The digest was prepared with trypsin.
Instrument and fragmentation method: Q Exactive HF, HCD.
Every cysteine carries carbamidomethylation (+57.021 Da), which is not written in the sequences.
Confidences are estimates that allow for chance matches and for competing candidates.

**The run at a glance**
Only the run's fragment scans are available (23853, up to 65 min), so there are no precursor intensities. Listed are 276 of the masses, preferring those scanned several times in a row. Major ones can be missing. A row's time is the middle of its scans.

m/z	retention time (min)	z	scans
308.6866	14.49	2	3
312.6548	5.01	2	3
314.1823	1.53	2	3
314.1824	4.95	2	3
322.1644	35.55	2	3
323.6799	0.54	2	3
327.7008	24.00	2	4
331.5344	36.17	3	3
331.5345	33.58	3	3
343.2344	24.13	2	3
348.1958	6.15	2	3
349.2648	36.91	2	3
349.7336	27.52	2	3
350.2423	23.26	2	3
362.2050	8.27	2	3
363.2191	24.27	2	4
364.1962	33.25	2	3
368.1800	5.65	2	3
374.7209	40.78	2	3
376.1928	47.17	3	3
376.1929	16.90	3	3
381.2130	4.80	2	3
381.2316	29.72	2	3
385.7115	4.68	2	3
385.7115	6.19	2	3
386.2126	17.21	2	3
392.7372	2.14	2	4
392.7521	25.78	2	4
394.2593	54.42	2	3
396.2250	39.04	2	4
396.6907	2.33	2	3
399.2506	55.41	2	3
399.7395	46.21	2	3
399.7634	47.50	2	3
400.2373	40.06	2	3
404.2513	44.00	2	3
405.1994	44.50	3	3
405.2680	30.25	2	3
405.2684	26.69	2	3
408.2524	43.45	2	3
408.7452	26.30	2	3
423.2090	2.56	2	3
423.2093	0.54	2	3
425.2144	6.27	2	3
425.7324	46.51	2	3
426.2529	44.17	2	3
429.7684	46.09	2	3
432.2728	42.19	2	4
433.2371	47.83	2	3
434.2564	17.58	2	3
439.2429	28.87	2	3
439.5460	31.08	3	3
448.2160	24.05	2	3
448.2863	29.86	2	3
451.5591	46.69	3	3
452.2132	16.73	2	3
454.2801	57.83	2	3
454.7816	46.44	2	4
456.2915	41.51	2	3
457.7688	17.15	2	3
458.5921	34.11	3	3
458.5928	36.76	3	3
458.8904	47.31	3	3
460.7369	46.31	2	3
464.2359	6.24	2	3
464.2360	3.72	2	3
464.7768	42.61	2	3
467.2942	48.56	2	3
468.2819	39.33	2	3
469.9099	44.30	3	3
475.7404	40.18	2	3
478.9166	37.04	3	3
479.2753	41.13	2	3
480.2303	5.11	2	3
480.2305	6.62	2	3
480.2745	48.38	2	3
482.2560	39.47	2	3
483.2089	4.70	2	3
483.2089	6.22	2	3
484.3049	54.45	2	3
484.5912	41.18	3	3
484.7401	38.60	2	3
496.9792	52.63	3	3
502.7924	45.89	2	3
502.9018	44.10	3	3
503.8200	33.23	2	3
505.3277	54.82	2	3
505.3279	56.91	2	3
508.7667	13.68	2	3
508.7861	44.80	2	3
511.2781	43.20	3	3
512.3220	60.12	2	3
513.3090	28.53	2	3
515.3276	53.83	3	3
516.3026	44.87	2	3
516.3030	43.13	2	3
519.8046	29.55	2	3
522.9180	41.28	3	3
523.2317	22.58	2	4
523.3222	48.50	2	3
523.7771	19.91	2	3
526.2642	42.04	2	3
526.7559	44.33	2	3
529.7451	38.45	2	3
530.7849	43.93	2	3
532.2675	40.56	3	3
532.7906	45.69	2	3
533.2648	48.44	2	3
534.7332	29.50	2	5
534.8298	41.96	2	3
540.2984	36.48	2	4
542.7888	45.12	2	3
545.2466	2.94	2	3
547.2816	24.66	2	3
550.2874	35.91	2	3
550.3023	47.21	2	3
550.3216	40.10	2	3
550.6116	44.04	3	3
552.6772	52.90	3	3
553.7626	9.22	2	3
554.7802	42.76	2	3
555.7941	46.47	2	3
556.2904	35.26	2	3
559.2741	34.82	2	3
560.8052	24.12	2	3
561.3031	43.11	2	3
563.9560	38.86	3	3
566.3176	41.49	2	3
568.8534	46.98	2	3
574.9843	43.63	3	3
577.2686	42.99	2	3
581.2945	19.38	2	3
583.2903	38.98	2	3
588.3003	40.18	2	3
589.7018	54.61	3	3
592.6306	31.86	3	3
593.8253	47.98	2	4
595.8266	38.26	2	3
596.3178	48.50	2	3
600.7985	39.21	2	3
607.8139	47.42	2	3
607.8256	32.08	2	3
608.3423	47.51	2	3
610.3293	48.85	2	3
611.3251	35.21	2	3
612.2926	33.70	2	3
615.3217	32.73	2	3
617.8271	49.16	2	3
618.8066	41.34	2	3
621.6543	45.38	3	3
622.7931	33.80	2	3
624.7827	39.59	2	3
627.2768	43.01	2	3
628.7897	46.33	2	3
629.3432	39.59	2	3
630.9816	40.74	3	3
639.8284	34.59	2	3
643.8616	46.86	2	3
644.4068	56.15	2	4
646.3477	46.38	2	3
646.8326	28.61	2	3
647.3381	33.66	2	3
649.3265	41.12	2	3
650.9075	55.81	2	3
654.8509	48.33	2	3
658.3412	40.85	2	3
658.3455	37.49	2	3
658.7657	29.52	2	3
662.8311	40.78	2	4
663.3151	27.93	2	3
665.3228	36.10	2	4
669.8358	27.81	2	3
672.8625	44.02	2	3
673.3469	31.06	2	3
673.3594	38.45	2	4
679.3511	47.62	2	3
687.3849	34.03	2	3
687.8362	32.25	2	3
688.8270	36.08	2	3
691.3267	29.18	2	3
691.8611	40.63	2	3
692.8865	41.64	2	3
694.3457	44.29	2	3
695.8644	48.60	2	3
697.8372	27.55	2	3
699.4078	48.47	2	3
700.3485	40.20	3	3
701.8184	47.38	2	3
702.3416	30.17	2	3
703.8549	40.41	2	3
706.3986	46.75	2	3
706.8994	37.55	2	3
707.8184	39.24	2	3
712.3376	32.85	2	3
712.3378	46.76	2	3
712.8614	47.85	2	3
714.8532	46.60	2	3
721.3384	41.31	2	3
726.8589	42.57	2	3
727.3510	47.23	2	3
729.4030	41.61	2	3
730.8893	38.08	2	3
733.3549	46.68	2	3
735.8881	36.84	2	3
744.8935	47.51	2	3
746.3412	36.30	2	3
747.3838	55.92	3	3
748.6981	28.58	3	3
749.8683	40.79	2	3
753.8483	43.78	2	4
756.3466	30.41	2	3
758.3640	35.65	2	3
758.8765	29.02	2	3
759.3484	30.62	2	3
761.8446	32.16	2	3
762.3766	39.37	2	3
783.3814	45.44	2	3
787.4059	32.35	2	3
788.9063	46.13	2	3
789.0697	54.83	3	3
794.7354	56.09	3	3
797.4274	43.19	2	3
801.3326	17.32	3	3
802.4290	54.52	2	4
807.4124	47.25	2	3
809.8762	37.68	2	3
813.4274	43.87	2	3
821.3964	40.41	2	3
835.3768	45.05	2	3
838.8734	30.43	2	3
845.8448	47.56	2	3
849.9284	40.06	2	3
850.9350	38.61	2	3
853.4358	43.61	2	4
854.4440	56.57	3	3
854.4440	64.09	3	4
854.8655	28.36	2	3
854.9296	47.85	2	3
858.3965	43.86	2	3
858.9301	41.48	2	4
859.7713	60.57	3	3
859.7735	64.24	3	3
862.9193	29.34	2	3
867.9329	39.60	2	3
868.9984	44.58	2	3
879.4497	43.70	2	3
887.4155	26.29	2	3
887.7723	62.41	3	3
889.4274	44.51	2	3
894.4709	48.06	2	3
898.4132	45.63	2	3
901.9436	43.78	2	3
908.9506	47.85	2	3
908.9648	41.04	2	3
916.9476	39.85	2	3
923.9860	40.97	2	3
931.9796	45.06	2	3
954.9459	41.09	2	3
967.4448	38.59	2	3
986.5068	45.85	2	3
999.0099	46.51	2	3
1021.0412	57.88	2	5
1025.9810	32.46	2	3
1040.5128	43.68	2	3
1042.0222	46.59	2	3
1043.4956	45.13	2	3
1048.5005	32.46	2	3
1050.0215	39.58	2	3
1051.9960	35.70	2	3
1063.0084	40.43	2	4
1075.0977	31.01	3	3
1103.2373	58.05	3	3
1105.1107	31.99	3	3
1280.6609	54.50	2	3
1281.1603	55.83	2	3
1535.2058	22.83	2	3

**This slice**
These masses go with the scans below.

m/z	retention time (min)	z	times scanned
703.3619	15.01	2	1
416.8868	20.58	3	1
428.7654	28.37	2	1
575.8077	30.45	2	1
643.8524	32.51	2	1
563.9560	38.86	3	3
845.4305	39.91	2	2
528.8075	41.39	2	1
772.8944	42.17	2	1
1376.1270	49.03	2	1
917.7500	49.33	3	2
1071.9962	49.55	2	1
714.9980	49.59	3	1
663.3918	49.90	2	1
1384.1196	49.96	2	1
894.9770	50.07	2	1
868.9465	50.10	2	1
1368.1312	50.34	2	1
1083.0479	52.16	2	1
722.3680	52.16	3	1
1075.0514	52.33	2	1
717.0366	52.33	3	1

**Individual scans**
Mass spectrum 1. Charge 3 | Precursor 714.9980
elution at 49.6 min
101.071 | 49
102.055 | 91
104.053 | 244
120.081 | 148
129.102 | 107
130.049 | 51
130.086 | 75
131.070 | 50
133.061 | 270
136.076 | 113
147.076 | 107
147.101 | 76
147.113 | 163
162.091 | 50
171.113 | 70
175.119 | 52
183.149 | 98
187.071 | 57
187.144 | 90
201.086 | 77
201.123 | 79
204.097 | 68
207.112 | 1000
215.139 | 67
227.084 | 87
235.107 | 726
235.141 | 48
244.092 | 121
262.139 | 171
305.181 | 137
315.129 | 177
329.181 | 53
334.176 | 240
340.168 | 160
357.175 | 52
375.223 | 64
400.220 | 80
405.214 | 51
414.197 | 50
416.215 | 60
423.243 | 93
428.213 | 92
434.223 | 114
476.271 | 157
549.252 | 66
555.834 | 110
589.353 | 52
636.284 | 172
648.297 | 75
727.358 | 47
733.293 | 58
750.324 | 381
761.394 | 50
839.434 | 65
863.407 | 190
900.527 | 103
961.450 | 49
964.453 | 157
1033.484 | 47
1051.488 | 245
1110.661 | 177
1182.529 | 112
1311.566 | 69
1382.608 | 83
Identified fragments: 147.11 y1 | 305.18 y3 | 434.22 y4 | 549.25 y5 | 636.28 y6 | 750.32 y7 | 863.41 y8 | 964.45 y9 | 1051.49 y10 | 1182.53 y11 | 1311.57 y12 | 1382.61 y13 | 235.11 b2 | 334.18 b3 | 405.21 b4 | 648.30 b7 | 129.10 y1-H2O | 130.09 y1-NH3 | 416.22 y4-H2O | 733.29 y7-NH3 | 1033.48 y10-H2O | 207.11 a2 | 171.11 VA internal | 187.07 AD internal | 187.14 TL-CO internal | 201.09 AE internal | 215.14 TL internal | 244.09 GAD internal | 315.13 AGAD internal | 329.18 TLN internal | 357.18 GADI internal | 102.06 imm. E | 104.05 imm. M | 120.08 imm. F
Candidate: SFVAGADIAEMSTLNSDEGTK
Conf.: 0.99

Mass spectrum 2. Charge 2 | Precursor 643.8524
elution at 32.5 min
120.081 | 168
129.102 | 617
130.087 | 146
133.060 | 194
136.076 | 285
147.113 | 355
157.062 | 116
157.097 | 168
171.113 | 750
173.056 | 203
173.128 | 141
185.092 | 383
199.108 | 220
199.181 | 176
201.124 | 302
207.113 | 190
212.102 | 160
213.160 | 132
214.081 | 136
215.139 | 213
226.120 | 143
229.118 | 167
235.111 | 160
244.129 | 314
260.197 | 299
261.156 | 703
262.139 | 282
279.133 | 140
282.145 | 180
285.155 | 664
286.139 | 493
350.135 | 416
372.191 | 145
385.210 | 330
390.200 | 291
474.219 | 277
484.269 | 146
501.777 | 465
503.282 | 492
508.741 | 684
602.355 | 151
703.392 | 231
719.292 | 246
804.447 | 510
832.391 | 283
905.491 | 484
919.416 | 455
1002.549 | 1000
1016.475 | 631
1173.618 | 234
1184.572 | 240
Identified fragments: 147.11 y1 | 261.16 y2 | 390.20 y3 | 503.28 y4 | 602.36 y5 | 703.39 y6 | 804.45 y7 | 905.49 y8 | 1002.55 y9 | 501.78 y9(2+) | 1173.62 y11 | 171.11 b2 | 285.16 b3 | 129.10 y1-H2O | 130.09 y1-NH3 | 244.13 y2-NH3 | 372.19 y3-H2O | 173.13 TV-CO internal | 199.11 PT internal | 201.12 TV internal | 212.10 NP internal | 213.16 VL internal
Candidate: LGNPTTTVLENK
Conf.: 0.99
Apparently also in the isolation window: DGVPSIMNPDDK, 2+, precursor 644.30. Ions: 173.06 b2 | 262.14 y2 | 474.22 y4 | 832.39 y7 | 919.42 y8 | 1016.48 y9

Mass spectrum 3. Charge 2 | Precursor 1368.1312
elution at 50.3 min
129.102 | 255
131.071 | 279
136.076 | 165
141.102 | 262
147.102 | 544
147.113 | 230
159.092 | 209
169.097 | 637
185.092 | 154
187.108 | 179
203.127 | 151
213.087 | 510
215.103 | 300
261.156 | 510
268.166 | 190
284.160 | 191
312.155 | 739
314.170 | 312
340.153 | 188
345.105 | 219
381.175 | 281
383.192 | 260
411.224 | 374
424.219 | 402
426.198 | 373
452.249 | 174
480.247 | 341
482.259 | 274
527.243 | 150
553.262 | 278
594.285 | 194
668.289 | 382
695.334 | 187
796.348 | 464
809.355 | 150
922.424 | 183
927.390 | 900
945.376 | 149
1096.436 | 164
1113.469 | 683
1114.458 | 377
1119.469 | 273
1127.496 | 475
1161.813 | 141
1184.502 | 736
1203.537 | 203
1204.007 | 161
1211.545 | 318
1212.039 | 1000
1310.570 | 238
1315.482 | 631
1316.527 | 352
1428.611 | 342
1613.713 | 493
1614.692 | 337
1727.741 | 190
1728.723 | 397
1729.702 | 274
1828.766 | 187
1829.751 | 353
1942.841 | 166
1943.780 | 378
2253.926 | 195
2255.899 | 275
Identified fragments: 147.11 y1 | 261.16 y2 | 424.22 y3 | 553.26 y4 | 668.29 y5 | 796.35 y6 | 927.39 y7 | 1113.47 y8 | 1184.50 y9 | 1613.71 y13 | 1727.74 y14 | 1942.84 y16 | 1127.50 y19(2+) | 1211.55 y21(2+) | 215.10 b2 | 314.17 b3 | 411.22 b4 | 482.26 b5 | 129.10 y1-H2O | 1096.44 y8-NH3 | 187.11 a2 | 141.10 PA-CO internal | 169.10 PA internal | 185.09 PD-CO internal | 213.09 PD internal | 268.17 VPA internal | 312.16 DVP internal | 381.18 PAPD internal | 383.19 DVPA internal | 426.20 PDVN internal | 480.25 PAPDV internal | 527.24 PDVNT internal | 594.29 PAPDVN internal | 136.08 imm. Y | 159.09 imm. W
Candidate: VDVPAPDVNTNGQIMAWMQDEYNK
Conf.: 0.99

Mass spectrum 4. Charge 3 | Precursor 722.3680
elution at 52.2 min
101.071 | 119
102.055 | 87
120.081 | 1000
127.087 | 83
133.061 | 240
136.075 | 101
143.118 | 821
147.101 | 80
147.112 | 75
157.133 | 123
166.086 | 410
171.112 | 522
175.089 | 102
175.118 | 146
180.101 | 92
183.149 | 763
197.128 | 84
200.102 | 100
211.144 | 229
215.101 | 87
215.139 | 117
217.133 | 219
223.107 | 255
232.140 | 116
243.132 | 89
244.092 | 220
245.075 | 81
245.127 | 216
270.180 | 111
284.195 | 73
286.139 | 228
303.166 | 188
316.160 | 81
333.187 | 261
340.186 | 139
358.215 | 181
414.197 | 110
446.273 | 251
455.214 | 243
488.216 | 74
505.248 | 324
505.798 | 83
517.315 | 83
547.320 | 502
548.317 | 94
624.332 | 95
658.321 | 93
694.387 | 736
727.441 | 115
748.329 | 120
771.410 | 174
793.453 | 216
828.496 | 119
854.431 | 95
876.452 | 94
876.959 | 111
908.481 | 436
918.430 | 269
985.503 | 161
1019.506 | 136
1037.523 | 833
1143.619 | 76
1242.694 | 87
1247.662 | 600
Identified fragments: 175.12 y1 | 232.14 y2 | 333.19 y3 | 446.27 y4 | 547.32 y5 | 694.39 y6 | 793.45 y7 | 908.48 y8 | 1037.52 y9 | 1247.66 y11 | 624.33 y11(2+) | 876.45 y15(2+) | 171.11 b2 | 286.14 b3 | 414.20 b4 | 658.32 b6 | 918.43 b8 | 316.16 y3-NH3 | 1019.51 y9-H2O | 143.12 a2 | 183.15 PI-CO internal | 197.13 TI-H2O internal | 211.14 PI internal | 215.10 VD internal | 215.14 TI internal | 217.13 PF-CO internal | 243.13 IE internal | 244.09 DQ internal | 245.08 ED internal | 245.13 PF internal | 340.19 PIE internal | 455.21 PIED internal | 488.22 DQPF internal | 505.25 PFLM(+15.99) internal | 101.07 imm. Q | 102.06 imm. E | 120.08 imm. F | 876.96 y15(2+)+i
Candidate: AVDQPFLM(+15.99)PIEDVFTITGR
Conf.: 0.99

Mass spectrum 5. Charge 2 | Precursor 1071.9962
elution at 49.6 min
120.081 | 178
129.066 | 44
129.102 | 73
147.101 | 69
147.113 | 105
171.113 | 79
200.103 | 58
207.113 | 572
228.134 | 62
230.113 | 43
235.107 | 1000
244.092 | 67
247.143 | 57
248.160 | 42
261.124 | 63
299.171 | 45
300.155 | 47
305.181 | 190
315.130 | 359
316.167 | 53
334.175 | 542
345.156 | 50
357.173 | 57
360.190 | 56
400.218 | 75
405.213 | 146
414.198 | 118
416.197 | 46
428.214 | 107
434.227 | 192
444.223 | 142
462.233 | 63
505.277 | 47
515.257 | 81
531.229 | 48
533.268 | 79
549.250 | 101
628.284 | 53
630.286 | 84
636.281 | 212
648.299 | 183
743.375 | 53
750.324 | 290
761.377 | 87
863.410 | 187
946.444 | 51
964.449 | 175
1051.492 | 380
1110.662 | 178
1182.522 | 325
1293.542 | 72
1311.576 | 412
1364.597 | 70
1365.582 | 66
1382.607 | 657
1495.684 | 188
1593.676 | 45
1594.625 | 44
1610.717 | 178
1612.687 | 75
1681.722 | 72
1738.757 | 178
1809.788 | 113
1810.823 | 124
The same neutral mass as scan 1, at another charge and at about the same time. Recurring here: that scan's y6, y7, y8, y9, y10, y11, y12 and y13.
Identified fragments: 147.11 y1 | 248.16 y2 | 305.18 y3 | 434.23 y4 | 549.25 y5 | 636.28 y6 | 750.32 y7 | 863.41 y8 | 964.45 y9 | 1051.49 y10 | 1182.52 y11 | 1311.58 y12 | 1382.61 y13 | 1495.68 y14 | 1610.72 y15 | 1738.76 y17 | 1809.79 y18 | 235.11 b2 | 334.18 b3 | 405.21 b4 | 462.23 b5 | 533.27 b6 | 648.30 b7 | 761.38 b8 | 129.10 y1-H2O | 946.44 y9-H2O | 1293.54 y12-H2O | 1364.60 y13-H2O | 1365.58 y13-NH3 | 1593.68 y15-NH3 | 316.17 b3-H2O | 444.22 b5-H2O | 515.26 b6-H2O | 630.29 b7-H2O | 743.38 b8-H2O | 207.11 a2 | 505.28 a6 | 129.07 AG internal | 171.11 VA internal | 200.10 AGA internal | 228.13 LN internal | 244.09 GAD internal | 247.14 FV internal | 299.17 VAGA internal | 300.16 ADI internal | 315.13 AGAD internal | 357.17 GADI internal | 120.08 imm. F
Candidate: SFVAGADIAEMSTLNSDEGTK
Conf.: 0.99

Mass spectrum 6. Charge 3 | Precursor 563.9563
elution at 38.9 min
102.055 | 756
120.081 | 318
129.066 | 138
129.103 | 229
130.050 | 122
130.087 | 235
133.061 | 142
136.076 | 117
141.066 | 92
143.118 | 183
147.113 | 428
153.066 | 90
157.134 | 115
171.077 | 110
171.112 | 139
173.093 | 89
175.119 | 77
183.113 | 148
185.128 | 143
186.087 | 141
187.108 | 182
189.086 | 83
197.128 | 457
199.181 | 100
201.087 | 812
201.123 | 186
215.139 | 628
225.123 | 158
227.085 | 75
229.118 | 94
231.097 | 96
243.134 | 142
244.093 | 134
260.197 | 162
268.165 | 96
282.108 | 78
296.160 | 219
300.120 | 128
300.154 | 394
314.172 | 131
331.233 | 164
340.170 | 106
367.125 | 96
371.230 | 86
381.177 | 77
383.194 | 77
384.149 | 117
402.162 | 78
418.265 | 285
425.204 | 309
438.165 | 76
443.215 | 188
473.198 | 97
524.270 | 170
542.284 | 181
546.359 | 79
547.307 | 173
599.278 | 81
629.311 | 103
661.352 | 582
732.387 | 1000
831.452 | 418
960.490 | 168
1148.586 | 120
Identified fragments: nothing assigned
Candidate: unidentified

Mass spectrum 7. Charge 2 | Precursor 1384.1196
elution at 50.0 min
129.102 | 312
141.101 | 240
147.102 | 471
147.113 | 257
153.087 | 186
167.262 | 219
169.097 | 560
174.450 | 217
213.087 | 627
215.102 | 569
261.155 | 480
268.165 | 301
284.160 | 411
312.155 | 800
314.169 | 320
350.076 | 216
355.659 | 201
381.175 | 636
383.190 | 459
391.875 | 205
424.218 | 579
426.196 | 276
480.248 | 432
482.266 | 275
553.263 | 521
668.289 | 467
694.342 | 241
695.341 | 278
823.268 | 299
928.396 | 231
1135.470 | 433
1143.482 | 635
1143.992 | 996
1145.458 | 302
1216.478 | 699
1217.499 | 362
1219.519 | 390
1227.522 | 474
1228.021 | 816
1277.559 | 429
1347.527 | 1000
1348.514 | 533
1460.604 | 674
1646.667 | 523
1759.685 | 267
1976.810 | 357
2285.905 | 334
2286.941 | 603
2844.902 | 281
Relative to scan 3, this peptide measures about 31.98 Da heavier. Recurring here: that scan's b2, b3, b5, y1, y2, y3, y4 and y5. Shifted by that mass, divided by the ion's charge: that scan's y8 to 1145.46, y9 to 1216.48, y19(2+) to 1143.48, y21(2+) to 1227.52.
Identified fragments: 147.11 y1 | 261.16 y2 | 424.22 y3 | 553.26 y4 | 668.29 y5 | 1145.46 y8 | 1216.48 y9 | 1347.53 y10 | 1460.60 y11 | 1143.48 y19(2+) | 1227.52 y21(2+) | 215.10 b2 | 314.17 b3 | 482.27 b5 | 694.34 b7 | 129.10 y1-H2O | 268.17 VPA internal | 312.16 DVP internal | 381.18 PAPD internal | 383.19 DVPA internal | 426.20 PDVN internal | 480.25 PAPDV internal | 1143.99 y19(2+)+i | 1228.02 y21(2+)+i
Candidate: VDVPAPDVNTNGQIMAW(+15.99)M(+15.99)QDEYNK
Conf.: 0.90
Other possibilities: VDVPAPDVNTNGQIM(+15.99)AWM(+15.99)QDEYNK (0.05)

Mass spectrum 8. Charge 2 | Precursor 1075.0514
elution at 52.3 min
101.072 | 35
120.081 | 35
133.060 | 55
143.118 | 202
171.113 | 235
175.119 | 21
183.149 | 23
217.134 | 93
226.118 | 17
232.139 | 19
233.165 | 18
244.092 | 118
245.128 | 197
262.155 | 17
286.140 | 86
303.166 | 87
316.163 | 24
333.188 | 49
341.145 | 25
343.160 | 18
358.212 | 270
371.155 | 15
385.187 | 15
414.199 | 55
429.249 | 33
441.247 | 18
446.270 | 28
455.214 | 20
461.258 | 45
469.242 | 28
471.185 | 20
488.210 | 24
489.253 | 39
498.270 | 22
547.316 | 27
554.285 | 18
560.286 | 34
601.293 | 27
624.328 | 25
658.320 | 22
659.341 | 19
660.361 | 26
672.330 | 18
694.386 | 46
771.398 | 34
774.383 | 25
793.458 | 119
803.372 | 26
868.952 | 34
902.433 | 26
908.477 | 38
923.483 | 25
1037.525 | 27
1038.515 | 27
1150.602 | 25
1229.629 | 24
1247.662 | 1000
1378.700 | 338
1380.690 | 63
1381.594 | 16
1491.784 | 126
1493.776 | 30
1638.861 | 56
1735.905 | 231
Compared with scan 4, this peptide measures about 15.99 Da lighter. Recurring here: scan 4's y4, y5, y6, y7, y8, y9, y11 and y11(2+). Moved by the same mass: that scan's b8 to 902.43.
Identified fragments: 175.12 y1 | 232.14 y2 | 333.19 y3 | 446.27 y4 | 547.32 y5 | 694.39 y6 | 793.46 y7 | 908.48 y8 | 1037.53 y9 | 1150.60 y10 | 1247.66 y11 | 624.33 y11(2+) | 1378.70 y12 | 1491.78 y13 | 1638.86 y14 | 1735.91 y15 | 171.11 b2 | 286.14 b3 | 414.20 b4 | 658.32 b6 | 771.40 b7 | 902.43 b8 | 316.16 y3-NH3 | 429.25 y4-NH3 | 1229.63 y11-H2O | 923.48 y16-H2O(2+) | 143.12 a2 | 217.13 PF-CO internal | 226.12 QP internal | 244.09 DQ internal | 245.13 PF internal | 341.15 DQP internal | 343.16 VDQ internal | 358.21 PFL internal | 455.21 PIED internal | 488.21 DQPF internal | 489.25 PFLM internal | 554.29 PIEDV internal | 101.07 imm. Q | 120.08 imm. F
Candidate: AVDQPFLMPIEDVFTITGR
Conf.: 0.99

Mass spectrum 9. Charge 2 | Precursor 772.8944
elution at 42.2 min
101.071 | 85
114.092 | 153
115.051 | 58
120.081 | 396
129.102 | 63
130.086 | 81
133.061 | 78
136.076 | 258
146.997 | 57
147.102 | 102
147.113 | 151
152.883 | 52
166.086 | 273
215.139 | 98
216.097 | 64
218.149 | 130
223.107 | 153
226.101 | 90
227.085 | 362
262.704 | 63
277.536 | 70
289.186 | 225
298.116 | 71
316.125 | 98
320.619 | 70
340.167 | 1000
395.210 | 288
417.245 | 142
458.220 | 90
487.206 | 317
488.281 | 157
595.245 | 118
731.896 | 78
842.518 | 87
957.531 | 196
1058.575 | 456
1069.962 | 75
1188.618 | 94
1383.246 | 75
Identified fragments: nothing assigned
Candidate: unidentified

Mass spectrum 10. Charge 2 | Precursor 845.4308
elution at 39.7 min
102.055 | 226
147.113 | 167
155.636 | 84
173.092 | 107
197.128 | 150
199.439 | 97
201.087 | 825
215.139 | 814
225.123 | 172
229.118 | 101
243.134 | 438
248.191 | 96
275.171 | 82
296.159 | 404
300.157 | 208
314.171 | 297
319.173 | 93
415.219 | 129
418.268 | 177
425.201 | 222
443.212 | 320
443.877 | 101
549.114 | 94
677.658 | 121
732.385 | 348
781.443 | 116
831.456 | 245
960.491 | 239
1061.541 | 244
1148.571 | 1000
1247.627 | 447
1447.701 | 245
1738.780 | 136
Identified fragments: 147.11 y1 | 732.39 y7 | 831.46 y8 | 960.49 y9 | 1061.54 y10 | 1148.57 y11 | 1247.63 y12 | 1447.70 y14 | 243.13 b2 | 314.17 b3 | 443.21 b4 | 225.12 b2-H2O | 296.16 b3-H2O | 425.20 b4-H2O | 102.06 a1 | 215.14 a2 | 415.22 a4 | 173.09 AE-CO internal | 201.09 AE internal | 229.12 EV internal
Candidate: EIAEVSTEVANE(+14.02)SAVK
Conf.: 0.35
Other possibilities: EIAEVSTEVANESAVK(+14.02) (0.05)

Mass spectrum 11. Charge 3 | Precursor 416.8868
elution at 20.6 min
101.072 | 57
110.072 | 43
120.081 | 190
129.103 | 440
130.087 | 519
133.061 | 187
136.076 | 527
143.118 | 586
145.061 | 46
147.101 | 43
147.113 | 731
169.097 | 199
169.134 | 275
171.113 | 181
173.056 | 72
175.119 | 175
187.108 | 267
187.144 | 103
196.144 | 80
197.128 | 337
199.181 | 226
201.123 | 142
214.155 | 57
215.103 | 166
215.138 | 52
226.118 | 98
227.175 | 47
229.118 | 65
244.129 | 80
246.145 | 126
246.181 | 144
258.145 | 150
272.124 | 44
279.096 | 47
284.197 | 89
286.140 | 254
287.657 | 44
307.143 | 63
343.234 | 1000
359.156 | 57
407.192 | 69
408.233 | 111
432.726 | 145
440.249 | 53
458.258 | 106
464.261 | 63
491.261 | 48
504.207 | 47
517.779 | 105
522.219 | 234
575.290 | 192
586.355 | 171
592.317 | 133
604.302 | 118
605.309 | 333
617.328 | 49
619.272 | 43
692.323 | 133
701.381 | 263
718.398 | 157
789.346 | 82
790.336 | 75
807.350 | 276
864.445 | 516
Identified fragments: 147.11 y1 | 246.18 y2 | 343.23 y3 | 458.26 y4 | 586.36 y5 | 701.38 y6 | 864.45 y7 | 432.73 y7(2+) | 517.78 y9(2+) | 575.29 y10(2+) | 215.10 b2 | 272.12 b3 | 129.10 y1-H2O | 130.09 y1-NH3 | 440.25 y4-H2O | 187.11 a2 | 244.13 a3 | 143.12 GI-CO internal | 145.06 DG-CO internal | 169.13 PV-CO internal | 171.11 GI internal | 173.06 DG internal | 197.13 PV internal | 279.10 YD internal | 286.14 DGI internal | 359.16 DKD internal | 407.19 YDK internal | 522.22 YDKD internal | 136.08 imm. Y
Candidate: VDGIYDKDPVK
Conf.: 0.99

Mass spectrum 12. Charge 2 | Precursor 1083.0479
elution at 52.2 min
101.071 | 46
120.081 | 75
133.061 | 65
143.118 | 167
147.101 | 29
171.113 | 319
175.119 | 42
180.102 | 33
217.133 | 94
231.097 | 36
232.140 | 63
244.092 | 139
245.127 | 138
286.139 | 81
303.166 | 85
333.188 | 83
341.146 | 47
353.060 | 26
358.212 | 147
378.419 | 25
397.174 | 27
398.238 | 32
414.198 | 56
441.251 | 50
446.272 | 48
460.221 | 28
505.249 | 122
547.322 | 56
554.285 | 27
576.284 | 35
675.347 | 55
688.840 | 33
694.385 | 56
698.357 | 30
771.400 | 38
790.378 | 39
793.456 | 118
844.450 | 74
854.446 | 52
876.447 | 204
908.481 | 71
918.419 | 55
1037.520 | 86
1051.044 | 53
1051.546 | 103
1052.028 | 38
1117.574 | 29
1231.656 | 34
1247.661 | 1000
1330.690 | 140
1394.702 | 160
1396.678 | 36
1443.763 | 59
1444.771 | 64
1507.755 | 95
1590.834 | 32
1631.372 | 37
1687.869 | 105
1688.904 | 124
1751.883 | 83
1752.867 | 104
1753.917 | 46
The same neutral mass as scan 4, in a different charge state and at about the same time. Recurring here: that scan's y4, y5, y6, y7, y8, y9, y11 and y15(2+).
Identified fragments: 175.12 y1 | 232.14 y2 | 333.19 y3 | 446.27 y4 | 547.32 y5 | 694.39 y6 | 793.46 y7 | 908.48 y8 | 1037.52 y9 | 1247.66 y11 | 1394.70 y12 | 1751.88 y15 | 876.45 y15(2+) | 171.11 b2 | 286.14 b3 | 414.20 b4 | 771.40 b7 | 1330.69 y12-CH4SO | 688.84 y12-H2O(2+) | 844.45 y15-CH4SO(2+) | 397.17 b4-NH3 | 143.12 a2 | 1051.04 p-CH4SO(2+) | 217.13 PF-CO internal | 244.09 DQ internal | 245.13 PF internal | 341.15 DQP internal | 358.21 PFL internal | 505.25 PFLM(+15.99) internal | 554.29 PIEDV internal | 101.07 imm. Q | 120.08 imm. F | 1051.55 p-CH4SO(2+)+i
Candidate: AVDQPFLM(+15.99)PIEDVFTITGR
Conf.: 0.99

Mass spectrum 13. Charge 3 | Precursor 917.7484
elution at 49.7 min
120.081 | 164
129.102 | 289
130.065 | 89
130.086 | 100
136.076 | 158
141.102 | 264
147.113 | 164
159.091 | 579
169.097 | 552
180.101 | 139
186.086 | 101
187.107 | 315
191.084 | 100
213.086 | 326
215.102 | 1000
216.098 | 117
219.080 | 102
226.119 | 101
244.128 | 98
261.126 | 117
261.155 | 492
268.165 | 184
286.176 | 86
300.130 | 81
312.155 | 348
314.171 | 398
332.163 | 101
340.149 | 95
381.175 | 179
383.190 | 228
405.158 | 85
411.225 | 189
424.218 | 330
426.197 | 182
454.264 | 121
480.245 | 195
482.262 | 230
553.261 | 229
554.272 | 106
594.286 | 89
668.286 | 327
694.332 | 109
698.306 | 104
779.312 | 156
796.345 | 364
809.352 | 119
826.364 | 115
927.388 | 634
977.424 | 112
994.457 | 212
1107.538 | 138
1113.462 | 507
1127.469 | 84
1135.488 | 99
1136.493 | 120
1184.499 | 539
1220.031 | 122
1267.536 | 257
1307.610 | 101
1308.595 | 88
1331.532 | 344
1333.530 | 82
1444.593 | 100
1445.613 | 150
Relative to scan 7, this peptide measures about 16.00 Da lighter. Shared peaks include scan 7's b3, b5, b7, y1, y2, y3, y4 and y5. Moved by the same mass, divided by the ion's charge: that scan's y10 to 1331.53, y19(2+) to 1135.49.
Identified fragments: 147.11 y1 | 261.16 y2 | 424.22 y3 | 553.26 y4 | 668.29 y5 | 796.35 y6 | 927.39 y7 | 1113.46 y8 | 1184.50 y9 | 1331.53 y10 | 1135.49 y19(2+) | 215.10 b2 | 314.17 b3 | 411.23 b4 | 482.26 b5 | 694.33 b7 | 1307.61 b13 | 129.10 y1-H2O | 130.09 y1-NH3 | 244.13 y2-NH3 | 779.31 y6-NH3 | 1267.54 y10-CH4SO | 187.11 a2 | 286.18 a3 | 454.26 a5 | 141.10 PA-CO internal | 169.10 PA internal | 186.09 GQ internal | 191.08 M(+15.99)A-CO internal | 213.09 PD internal | 216.10 NT internal | 219.08 M(+15.99)A internal | 261.13 IM(+15.99) internal | 268.17 VPA internal | 300.13 NGQ internal | 312.16 DVP internal | 332.16 IM(+15.99)A internal | 381.18 PAPD internal | 383.19 DVPA internal | 405.16 M(+15.99)AW internal | 426.20 PDVN internal | 480.25 PAPDV internal | 594.29 PAPDVN internal | 136.08 imm. Y | 159.09 imm. W
Candidate: VDVPAPDVNTNGQIM(+15.99)AWMQDEYNK
Conf.: 0.99

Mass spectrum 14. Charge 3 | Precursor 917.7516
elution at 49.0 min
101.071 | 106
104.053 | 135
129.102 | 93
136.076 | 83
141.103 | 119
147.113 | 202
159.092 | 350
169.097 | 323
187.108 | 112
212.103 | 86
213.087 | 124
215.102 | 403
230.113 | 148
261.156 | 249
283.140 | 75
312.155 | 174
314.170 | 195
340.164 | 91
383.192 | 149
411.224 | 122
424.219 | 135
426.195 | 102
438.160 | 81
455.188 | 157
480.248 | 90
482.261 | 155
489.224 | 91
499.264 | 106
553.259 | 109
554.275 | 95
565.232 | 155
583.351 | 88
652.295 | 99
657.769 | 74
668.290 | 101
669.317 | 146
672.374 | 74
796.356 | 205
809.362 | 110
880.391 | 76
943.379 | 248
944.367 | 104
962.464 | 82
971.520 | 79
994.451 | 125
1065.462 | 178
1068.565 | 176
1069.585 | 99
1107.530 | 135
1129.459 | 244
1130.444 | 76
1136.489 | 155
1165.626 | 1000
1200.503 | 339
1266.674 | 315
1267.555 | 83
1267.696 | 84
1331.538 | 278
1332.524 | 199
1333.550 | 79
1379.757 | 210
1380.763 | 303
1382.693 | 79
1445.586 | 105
The same precursor as scan 13. A modification may sit on another residue here, which would move the fragments between the two sites. The peaks in common include that scan's b5, y1, y2, y3, y4, y5, y6 and y10.
Identified fragments: 147.11 y1 | 261.16 y2 | 424.22 y3 | 553.26 y4 | 668.29 y5 | 796.36 y6 | 943.38 y7 | 1129.46 y8 | 565.23 y8(2+) | 1200.50 y9 | 1331.54 y10 | 215.10 b2 | 314.17 b3 | 411.22 b4 | 482.26 b5 | 129.10 y1-H2O | 1065.46 y8-CH4SO | 657.77 y10-NH3(2+) | 187.11 a2 | 312.16 DVP internal | 383.19 DVPA internal | 480.25 PAPDV internal | 101.07 imm. Q | 104.05 imm. M | 136.08 imm. Y | 159.09 imm. W
Candidate: VDVPAPDVNTNGQIMAWM(+15.99)QDEYNK
Conf.: 0.99

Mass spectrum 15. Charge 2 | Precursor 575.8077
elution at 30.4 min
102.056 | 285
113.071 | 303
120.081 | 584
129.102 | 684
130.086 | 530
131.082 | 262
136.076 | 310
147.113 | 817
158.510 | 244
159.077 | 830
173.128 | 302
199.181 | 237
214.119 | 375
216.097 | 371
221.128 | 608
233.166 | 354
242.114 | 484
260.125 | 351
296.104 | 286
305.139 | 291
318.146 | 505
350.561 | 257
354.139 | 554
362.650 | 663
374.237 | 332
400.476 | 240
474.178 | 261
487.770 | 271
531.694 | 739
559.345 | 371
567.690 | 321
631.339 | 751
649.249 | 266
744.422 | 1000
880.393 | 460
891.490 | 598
Identified fragments: 147.11 y1 | 374.24 y3 | 631.34 y5 | 744.42 y6 | 891.49 y7 | 159.08 b2 | 260.13 b3 | 129.10 y1-H2O | 130.09 y1-NH3 | 487.77 y8-H2O(2+) | 242.11 b3-H2O | 131.08 a2 | 102.06 imm. E | 120.08 imm. F
Candidate: TGTFIEQNLK
Conf.: 0.99

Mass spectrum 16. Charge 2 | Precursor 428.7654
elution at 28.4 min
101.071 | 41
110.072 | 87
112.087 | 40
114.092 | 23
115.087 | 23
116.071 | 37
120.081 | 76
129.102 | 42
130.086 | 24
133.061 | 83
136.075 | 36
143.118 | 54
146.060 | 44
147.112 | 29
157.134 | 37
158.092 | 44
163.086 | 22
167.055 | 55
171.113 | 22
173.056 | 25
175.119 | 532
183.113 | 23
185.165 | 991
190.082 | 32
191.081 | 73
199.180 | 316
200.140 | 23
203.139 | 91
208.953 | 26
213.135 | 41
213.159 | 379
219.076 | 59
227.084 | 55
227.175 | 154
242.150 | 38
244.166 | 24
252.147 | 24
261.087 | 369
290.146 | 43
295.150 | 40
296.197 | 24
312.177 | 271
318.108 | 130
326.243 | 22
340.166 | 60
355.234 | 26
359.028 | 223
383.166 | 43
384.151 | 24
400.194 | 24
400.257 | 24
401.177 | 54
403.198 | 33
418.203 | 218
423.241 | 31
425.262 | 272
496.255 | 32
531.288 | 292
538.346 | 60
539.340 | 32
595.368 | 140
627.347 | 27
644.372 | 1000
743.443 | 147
Identified fragments: 175.12 y1 | 290.15 y2 | 418.20 y3 | 531.29 y4 | 644.37 y5 | 743.44 y6 | 213.16 b2 | 326.24 b3 | 158.09 y1-NH3 | 400.19 y3-H2O | 401.18 y3-NH3 | 627.35 y5-NH3 | 185.17 a2 | 199.18 LI-CO internal | 227.18 LI internal | 242.15 IQ internal | 355.23 LIQ internal | 101.07 imm. Q | 112.09 imm. R-NH3
Candidate: LVLIQDR
Conf.: 0.99

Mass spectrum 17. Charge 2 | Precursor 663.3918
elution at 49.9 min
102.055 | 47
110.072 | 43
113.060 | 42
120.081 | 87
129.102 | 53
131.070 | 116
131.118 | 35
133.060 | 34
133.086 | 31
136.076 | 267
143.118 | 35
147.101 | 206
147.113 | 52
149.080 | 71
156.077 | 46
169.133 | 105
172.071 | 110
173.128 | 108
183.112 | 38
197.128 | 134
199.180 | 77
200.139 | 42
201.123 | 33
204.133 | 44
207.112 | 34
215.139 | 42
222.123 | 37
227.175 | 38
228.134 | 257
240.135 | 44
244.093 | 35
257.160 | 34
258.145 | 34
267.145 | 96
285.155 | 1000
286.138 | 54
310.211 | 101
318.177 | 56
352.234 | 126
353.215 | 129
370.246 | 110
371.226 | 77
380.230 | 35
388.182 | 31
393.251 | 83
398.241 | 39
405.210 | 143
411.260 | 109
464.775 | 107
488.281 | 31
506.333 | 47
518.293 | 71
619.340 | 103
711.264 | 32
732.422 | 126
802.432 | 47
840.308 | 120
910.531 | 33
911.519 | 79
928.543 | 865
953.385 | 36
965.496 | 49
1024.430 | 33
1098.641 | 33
Identified fragments: 147.11 y1 | 204.13 y2 | 318.18 y3 | 405.21 y4 | 518.29 y5 | 619.34 y6 | 732.42 y7 | 928.54 y9 | 464.78 y9(2+) | 1098.64 y11 | 228.13 b2 | 285.16 b3 | 398.24 b4 | 129.10 y1-H2O | 388.18 y4-NH3 | 910.53 y9-H2O | 911.52 y9-NH3 | 267.15 b3-H2O | 380.23 b4-H2O | 200.14 a2 | 257.16 a3 | 370.25 a4 | 169.13 PV-CO internal | 172.07 NG internal | 173.13 IS-CO internal | 183.11 IS-H2O internal | 197.13 PV internal | 201.12 IS internal | 215.14 LT internal | 310.21 IPV internal | 411.26 PVLT internal
Candidate: INGIPVLTISNGK
Conf.: 0.99

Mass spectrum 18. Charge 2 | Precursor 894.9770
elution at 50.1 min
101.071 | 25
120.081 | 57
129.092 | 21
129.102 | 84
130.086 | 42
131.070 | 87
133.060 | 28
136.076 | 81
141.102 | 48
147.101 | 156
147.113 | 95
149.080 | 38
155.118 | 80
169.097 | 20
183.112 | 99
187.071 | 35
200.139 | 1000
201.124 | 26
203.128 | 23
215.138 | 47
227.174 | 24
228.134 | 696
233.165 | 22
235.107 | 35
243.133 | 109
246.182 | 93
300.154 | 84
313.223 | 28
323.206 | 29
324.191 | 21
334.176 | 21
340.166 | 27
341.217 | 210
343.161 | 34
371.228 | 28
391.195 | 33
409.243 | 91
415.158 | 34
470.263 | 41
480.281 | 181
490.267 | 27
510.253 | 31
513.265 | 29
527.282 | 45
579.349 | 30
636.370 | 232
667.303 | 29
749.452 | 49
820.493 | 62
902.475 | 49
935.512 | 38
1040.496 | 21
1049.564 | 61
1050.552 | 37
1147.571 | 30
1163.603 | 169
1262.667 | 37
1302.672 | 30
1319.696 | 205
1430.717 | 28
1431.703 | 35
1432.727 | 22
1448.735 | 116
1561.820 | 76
Identified fragments: 147.11 y1 | 246.18 y2 | 409.24 y3 | 480.28 y4 | 579.35 y5 | 636.37 y6 | 749.45 y7 | 820.49 y8 | 935.51 y9 | 1049.56 y10 | 1163.60 y11 | 1262.67 y12 | 1319.70 y13 | 1448.74 y14 | 1561.82 y15 | 228.13 b2 | 341.22 b3 | 470.26 b4 | 527.28 b5 | 1040.50 b10 | 129.10 y1-H2O | 130.09 y1-NH3 | 1302.67 y13-NH3 | 1430.72 y14-H2O | 1431.70 y14-NH3 | 323.21 b3-H2O | 324.19 b3-NH3 | 510.25 b5-NH3 | 200.14 a2 | 313.22 a3 | 187.07 EG internal | 215.14 LE-CO internal | 227.17 IL internal | 235.11 AY internal | 243.13 LE internal | 300.15 LEG internal | 334.18 VAY internal | 391.20 GVAY internal | 415.16 NNDA internal | 136.08 imm. Y
Candidate: NILEGVNNDAIGVAYVK
Conf.: 0.99

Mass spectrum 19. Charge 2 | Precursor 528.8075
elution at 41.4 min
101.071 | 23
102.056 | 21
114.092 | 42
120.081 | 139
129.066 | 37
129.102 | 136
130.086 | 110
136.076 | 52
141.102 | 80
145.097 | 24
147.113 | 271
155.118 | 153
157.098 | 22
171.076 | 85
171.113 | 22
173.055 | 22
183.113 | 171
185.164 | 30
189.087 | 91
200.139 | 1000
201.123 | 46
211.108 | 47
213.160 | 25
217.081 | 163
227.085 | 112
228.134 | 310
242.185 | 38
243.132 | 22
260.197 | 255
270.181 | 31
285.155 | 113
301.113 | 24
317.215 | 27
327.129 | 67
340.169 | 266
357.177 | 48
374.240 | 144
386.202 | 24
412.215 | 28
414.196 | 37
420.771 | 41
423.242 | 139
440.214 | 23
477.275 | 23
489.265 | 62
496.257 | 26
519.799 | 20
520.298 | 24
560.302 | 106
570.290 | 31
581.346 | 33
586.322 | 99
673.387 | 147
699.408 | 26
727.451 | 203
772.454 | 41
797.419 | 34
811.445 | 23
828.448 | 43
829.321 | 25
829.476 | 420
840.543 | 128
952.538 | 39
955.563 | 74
Identified fragments: 147.11 y1 | 260.20 y2 | 317.22 y3 | 374.24 y4 | 489.27 y5 | 560.30 y6 | 673.39 y7 | 772.45 y8 | 829.48 y9 | 228.13 b2 | 285.16 b3 | 797.42 b9 | 129.10 y1-H2O | 130.09 y1-NH3 | 242.19 y2-H2O | 211.11 b2-NH3 | 200.14 a2 | 519.80 p-H2O(2+) | 520.30 p-NH3(2+) | 157.10 GV internal | 171.11 IG internal | 173.06 DG internal | 185.16 VI-CO internal | 213.16 VI internal | 270.18 IGV internal | 301.11 ADGG internal | 357.18 IADG internal
Candidate: NIGVIADGGIK
Conf.: 0.99

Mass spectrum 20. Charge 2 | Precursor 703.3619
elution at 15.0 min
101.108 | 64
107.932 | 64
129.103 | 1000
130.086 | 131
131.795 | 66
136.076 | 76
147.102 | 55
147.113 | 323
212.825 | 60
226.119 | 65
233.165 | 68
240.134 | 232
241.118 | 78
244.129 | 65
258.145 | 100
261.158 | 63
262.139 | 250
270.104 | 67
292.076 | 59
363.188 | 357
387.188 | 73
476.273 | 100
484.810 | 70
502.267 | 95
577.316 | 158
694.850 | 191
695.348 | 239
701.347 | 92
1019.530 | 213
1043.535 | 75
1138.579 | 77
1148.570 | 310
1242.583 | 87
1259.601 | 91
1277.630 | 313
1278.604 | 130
Identified fragments: 147.11 y1 | 262.14 y2 | 363.19 y3 | 476.27 y4 | 577.32 y5 | 1019.53 y9 | 1148.57 y10 | 1277.63 y11 | 258.15 b2 | 387.19 b3 | 701.35 b6 | 1043.54 b9 | 1259.60 b11 | 129.10 y1-H2O | 130.09 y1-NH3 | 244.13 y2-H2O | 240.13 b2-H2O | 241.12 b2-NH3 | 1242.58 b11-NH3 | 101.11 a1 | 694.85 p-NH3(2+) | 695.35 p-NH3(2+)+i
Candidate: KEETNVQTLTDK
Conf.: 0.99

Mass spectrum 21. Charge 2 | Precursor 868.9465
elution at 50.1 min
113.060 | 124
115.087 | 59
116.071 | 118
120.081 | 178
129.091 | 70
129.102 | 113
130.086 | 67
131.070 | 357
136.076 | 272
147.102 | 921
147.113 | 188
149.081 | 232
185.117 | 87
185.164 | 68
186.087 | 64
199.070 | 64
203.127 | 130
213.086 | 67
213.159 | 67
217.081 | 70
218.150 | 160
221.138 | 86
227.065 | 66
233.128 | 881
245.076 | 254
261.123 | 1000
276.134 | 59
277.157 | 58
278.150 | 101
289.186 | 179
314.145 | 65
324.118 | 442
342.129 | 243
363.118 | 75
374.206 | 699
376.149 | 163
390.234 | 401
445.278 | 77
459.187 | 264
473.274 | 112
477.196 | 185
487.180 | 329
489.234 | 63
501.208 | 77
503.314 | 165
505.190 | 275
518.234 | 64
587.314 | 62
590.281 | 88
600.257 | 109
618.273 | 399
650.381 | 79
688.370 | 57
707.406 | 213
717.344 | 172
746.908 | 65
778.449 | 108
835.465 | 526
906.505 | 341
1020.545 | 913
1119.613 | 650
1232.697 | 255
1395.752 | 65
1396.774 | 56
Identified fragments: 147.11 y1 | 218.15 y2 | 289.19 y3 | 390.23 y4 | 503.31 y5 | 650.38 y6 | 707.41 y7 | 778.45 y8 | 835.47 y9 | 906.51 y10 | 1020.55 y11 | 1119.61 y12 | 1232.70 y13 | 1395.75 y14 | 746.91 y15(2+) | 245.08 b2 | 342.13 b3 | 505.19 b4 | 618.27 b5 | 717.34 b6 | 129.10 y1-H2O | 130.09 y1-NH3 | 227.07 b2-H2O | 324.12 b3-H2O | 487.18 b4-H2O | 217.08 a2 | 477.20 a4 | 590.28 a5 | 185.16 LV-CO internal | 186.09 NA internal | 213.09 DP internal | 213.16 LV internal | 233.13 PY-CO internal | 261.12 PY internal | 276.13 AGF internal | 314.15 NAGA internal | 374.21 PYL internal | 376.15 DPY internal | 473.27 PYLV internal | 489.23 DPYL internal | 587.31 PYLVN internal | 120.08 imm. F | 136.08 imm. Y
Candidate: EDPYLVNAGAGFITAAK
Conf.: 0.99

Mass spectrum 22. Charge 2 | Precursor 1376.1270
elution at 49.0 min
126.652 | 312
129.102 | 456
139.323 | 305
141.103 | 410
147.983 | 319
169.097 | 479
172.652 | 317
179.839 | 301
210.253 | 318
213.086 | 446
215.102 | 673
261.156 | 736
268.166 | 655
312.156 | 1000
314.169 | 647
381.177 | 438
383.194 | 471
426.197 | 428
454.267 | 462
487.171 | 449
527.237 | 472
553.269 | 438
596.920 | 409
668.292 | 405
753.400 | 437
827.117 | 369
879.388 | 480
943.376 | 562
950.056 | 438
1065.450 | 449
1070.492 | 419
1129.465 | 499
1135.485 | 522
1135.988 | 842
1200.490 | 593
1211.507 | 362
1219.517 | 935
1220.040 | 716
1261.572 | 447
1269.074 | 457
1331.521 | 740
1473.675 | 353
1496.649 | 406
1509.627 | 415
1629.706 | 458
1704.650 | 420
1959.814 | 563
Same neutral mass as scan 14, in a different charge state and at about the same time. The peaks in common include scan 14's b3, y2, y4, y5, y7, y8, y9 and y10.
Identified fragments: 261.16 y2 | 553.27 y4 | 668.29 y5 | 943.38 y7 | 1129.47 y8 | 1200.49 y9 | 1331.52 y10 | 1629.71 y13 | 1135.49 y19(2+) | 1219.52 y21(2+) | 1269.07 y22(2+) | 215.10 b2 | 314.17 b3 | 129.10 y1-H2O | 879.39 y7-CH4SO | 268.17 VPA internal | 312.16 DVP internal | 381.18 PAPD internal | 383.19 DVPA internal | 426.20 PDVN internal | 1135.99 y19(2+)+i
Candidate: VDVPAPDVNTNGQIMAWM(+15.99)QDEYNK
Conf.: 0.90

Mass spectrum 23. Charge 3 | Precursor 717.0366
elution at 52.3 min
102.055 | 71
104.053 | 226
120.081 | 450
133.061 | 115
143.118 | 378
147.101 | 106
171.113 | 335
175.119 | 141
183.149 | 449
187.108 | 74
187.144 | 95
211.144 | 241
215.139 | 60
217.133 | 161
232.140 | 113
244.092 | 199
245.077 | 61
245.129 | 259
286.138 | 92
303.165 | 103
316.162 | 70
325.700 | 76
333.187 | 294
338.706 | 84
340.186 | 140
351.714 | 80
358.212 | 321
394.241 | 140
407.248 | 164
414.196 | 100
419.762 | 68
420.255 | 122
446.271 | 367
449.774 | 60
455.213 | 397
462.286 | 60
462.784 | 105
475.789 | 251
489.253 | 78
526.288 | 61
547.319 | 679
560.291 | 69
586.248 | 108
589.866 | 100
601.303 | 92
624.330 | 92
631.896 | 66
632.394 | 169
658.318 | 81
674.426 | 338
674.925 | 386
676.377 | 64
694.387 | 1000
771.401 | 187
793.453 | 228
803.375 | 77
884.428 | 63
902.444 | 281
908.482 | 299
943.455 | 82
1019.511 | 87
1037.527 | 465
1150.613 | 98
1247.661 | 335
Same neutral mass as scan 8, at another charge and at about the same time. Shared peaks include scan 8's y5, y6, y7, y8, y9, y10, y11 and y11(2+).
Identified fragments: 175.12 y1 | 232.14 y2 | 333.19 y3 | 446.27 y4 | 547.32 y5 | 694.39 y6 | 793.45 y7 | 908.48 y8 | 1037.53 y9 | 1150.61 y10 | 1247.66 y11 | 624.33 y11(2+) | 171.11 b2 | 286.14 b3 | 414.20 b4 | 658.32 b6 | 771.40 b7 | 902.44 b8 | 316.16 y3-NH3 | 676.38 y6-H2O | 1019.51 y9-H2O | 884.43 b8-H2O | 143.12 a2 | 183.15 PI-CO internal | 187.14 TI-CO internal | 211.14 PI internal | 215.14 TI internal | 217.13 PF-CO internal | 244.09 DQ internal | 245.08 ED internal | 245.13 PF internal | 340.19 PIE internal | 358.21 PFL internal | 455.21 PIED internal | 489.25 PFLM internal | 102.06 imm. E | 104.05 imm. M | 120.08 imm. F
Candidate: AVDQPFLMPIEDVFTITGR
Conf.: 0.99

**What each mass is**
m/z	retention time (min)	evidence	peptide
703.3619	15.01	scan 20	KEETNVQTLTDK
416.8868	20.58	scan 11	VDGIYDKDPVK
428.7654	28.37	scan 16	LVLIQDR
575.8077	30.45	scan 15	TGTFIEQNLK
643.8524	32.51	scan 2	LGNPTTTVLENK
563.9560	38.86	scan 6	unknown
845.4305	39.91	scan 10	EIAEVSTEVANE(+14.02)SAVK (only a guess)
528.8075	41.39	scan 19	NIGVIADGGIK
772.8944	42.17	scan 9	unknown
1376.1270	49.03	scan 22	VDVPAPDVNTNGQIMAWM(+15.99)QDEYNK
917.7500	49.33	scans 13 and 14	VDVPAPDVNTNGQIM(+15.99)AWMQDEYNK
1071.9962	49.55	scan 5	SFVAGADIAEMSTLNSDEGTK
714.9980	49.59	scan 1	SFVAGADIAEMSTLNSDEGTK
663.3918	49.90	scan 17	INGIPVLTISNGK
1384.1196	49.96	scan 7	VDVPAPDVNTNGQIMAW(+15.99)M(+15.99)QDEYNK (site uncertain)
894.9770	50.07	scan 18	NILEGVNNDAIGVAYVK
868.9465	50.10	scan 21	EDPYLVNAGAGFITAAK
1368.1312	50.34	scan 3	VDVPAPDVNTNGQIMAWMQDEYNK
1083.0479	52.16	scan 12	AVDQPFLM(+15.99)PIEDVFTITGR
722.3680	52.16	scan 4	AVDQPFLM(+15.99)PIEDVFTITGR
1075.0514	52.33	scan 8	AVDQPFLMPIEDVFTITGR
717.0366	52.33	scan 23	AVDQPFLMPIEDVFTITGR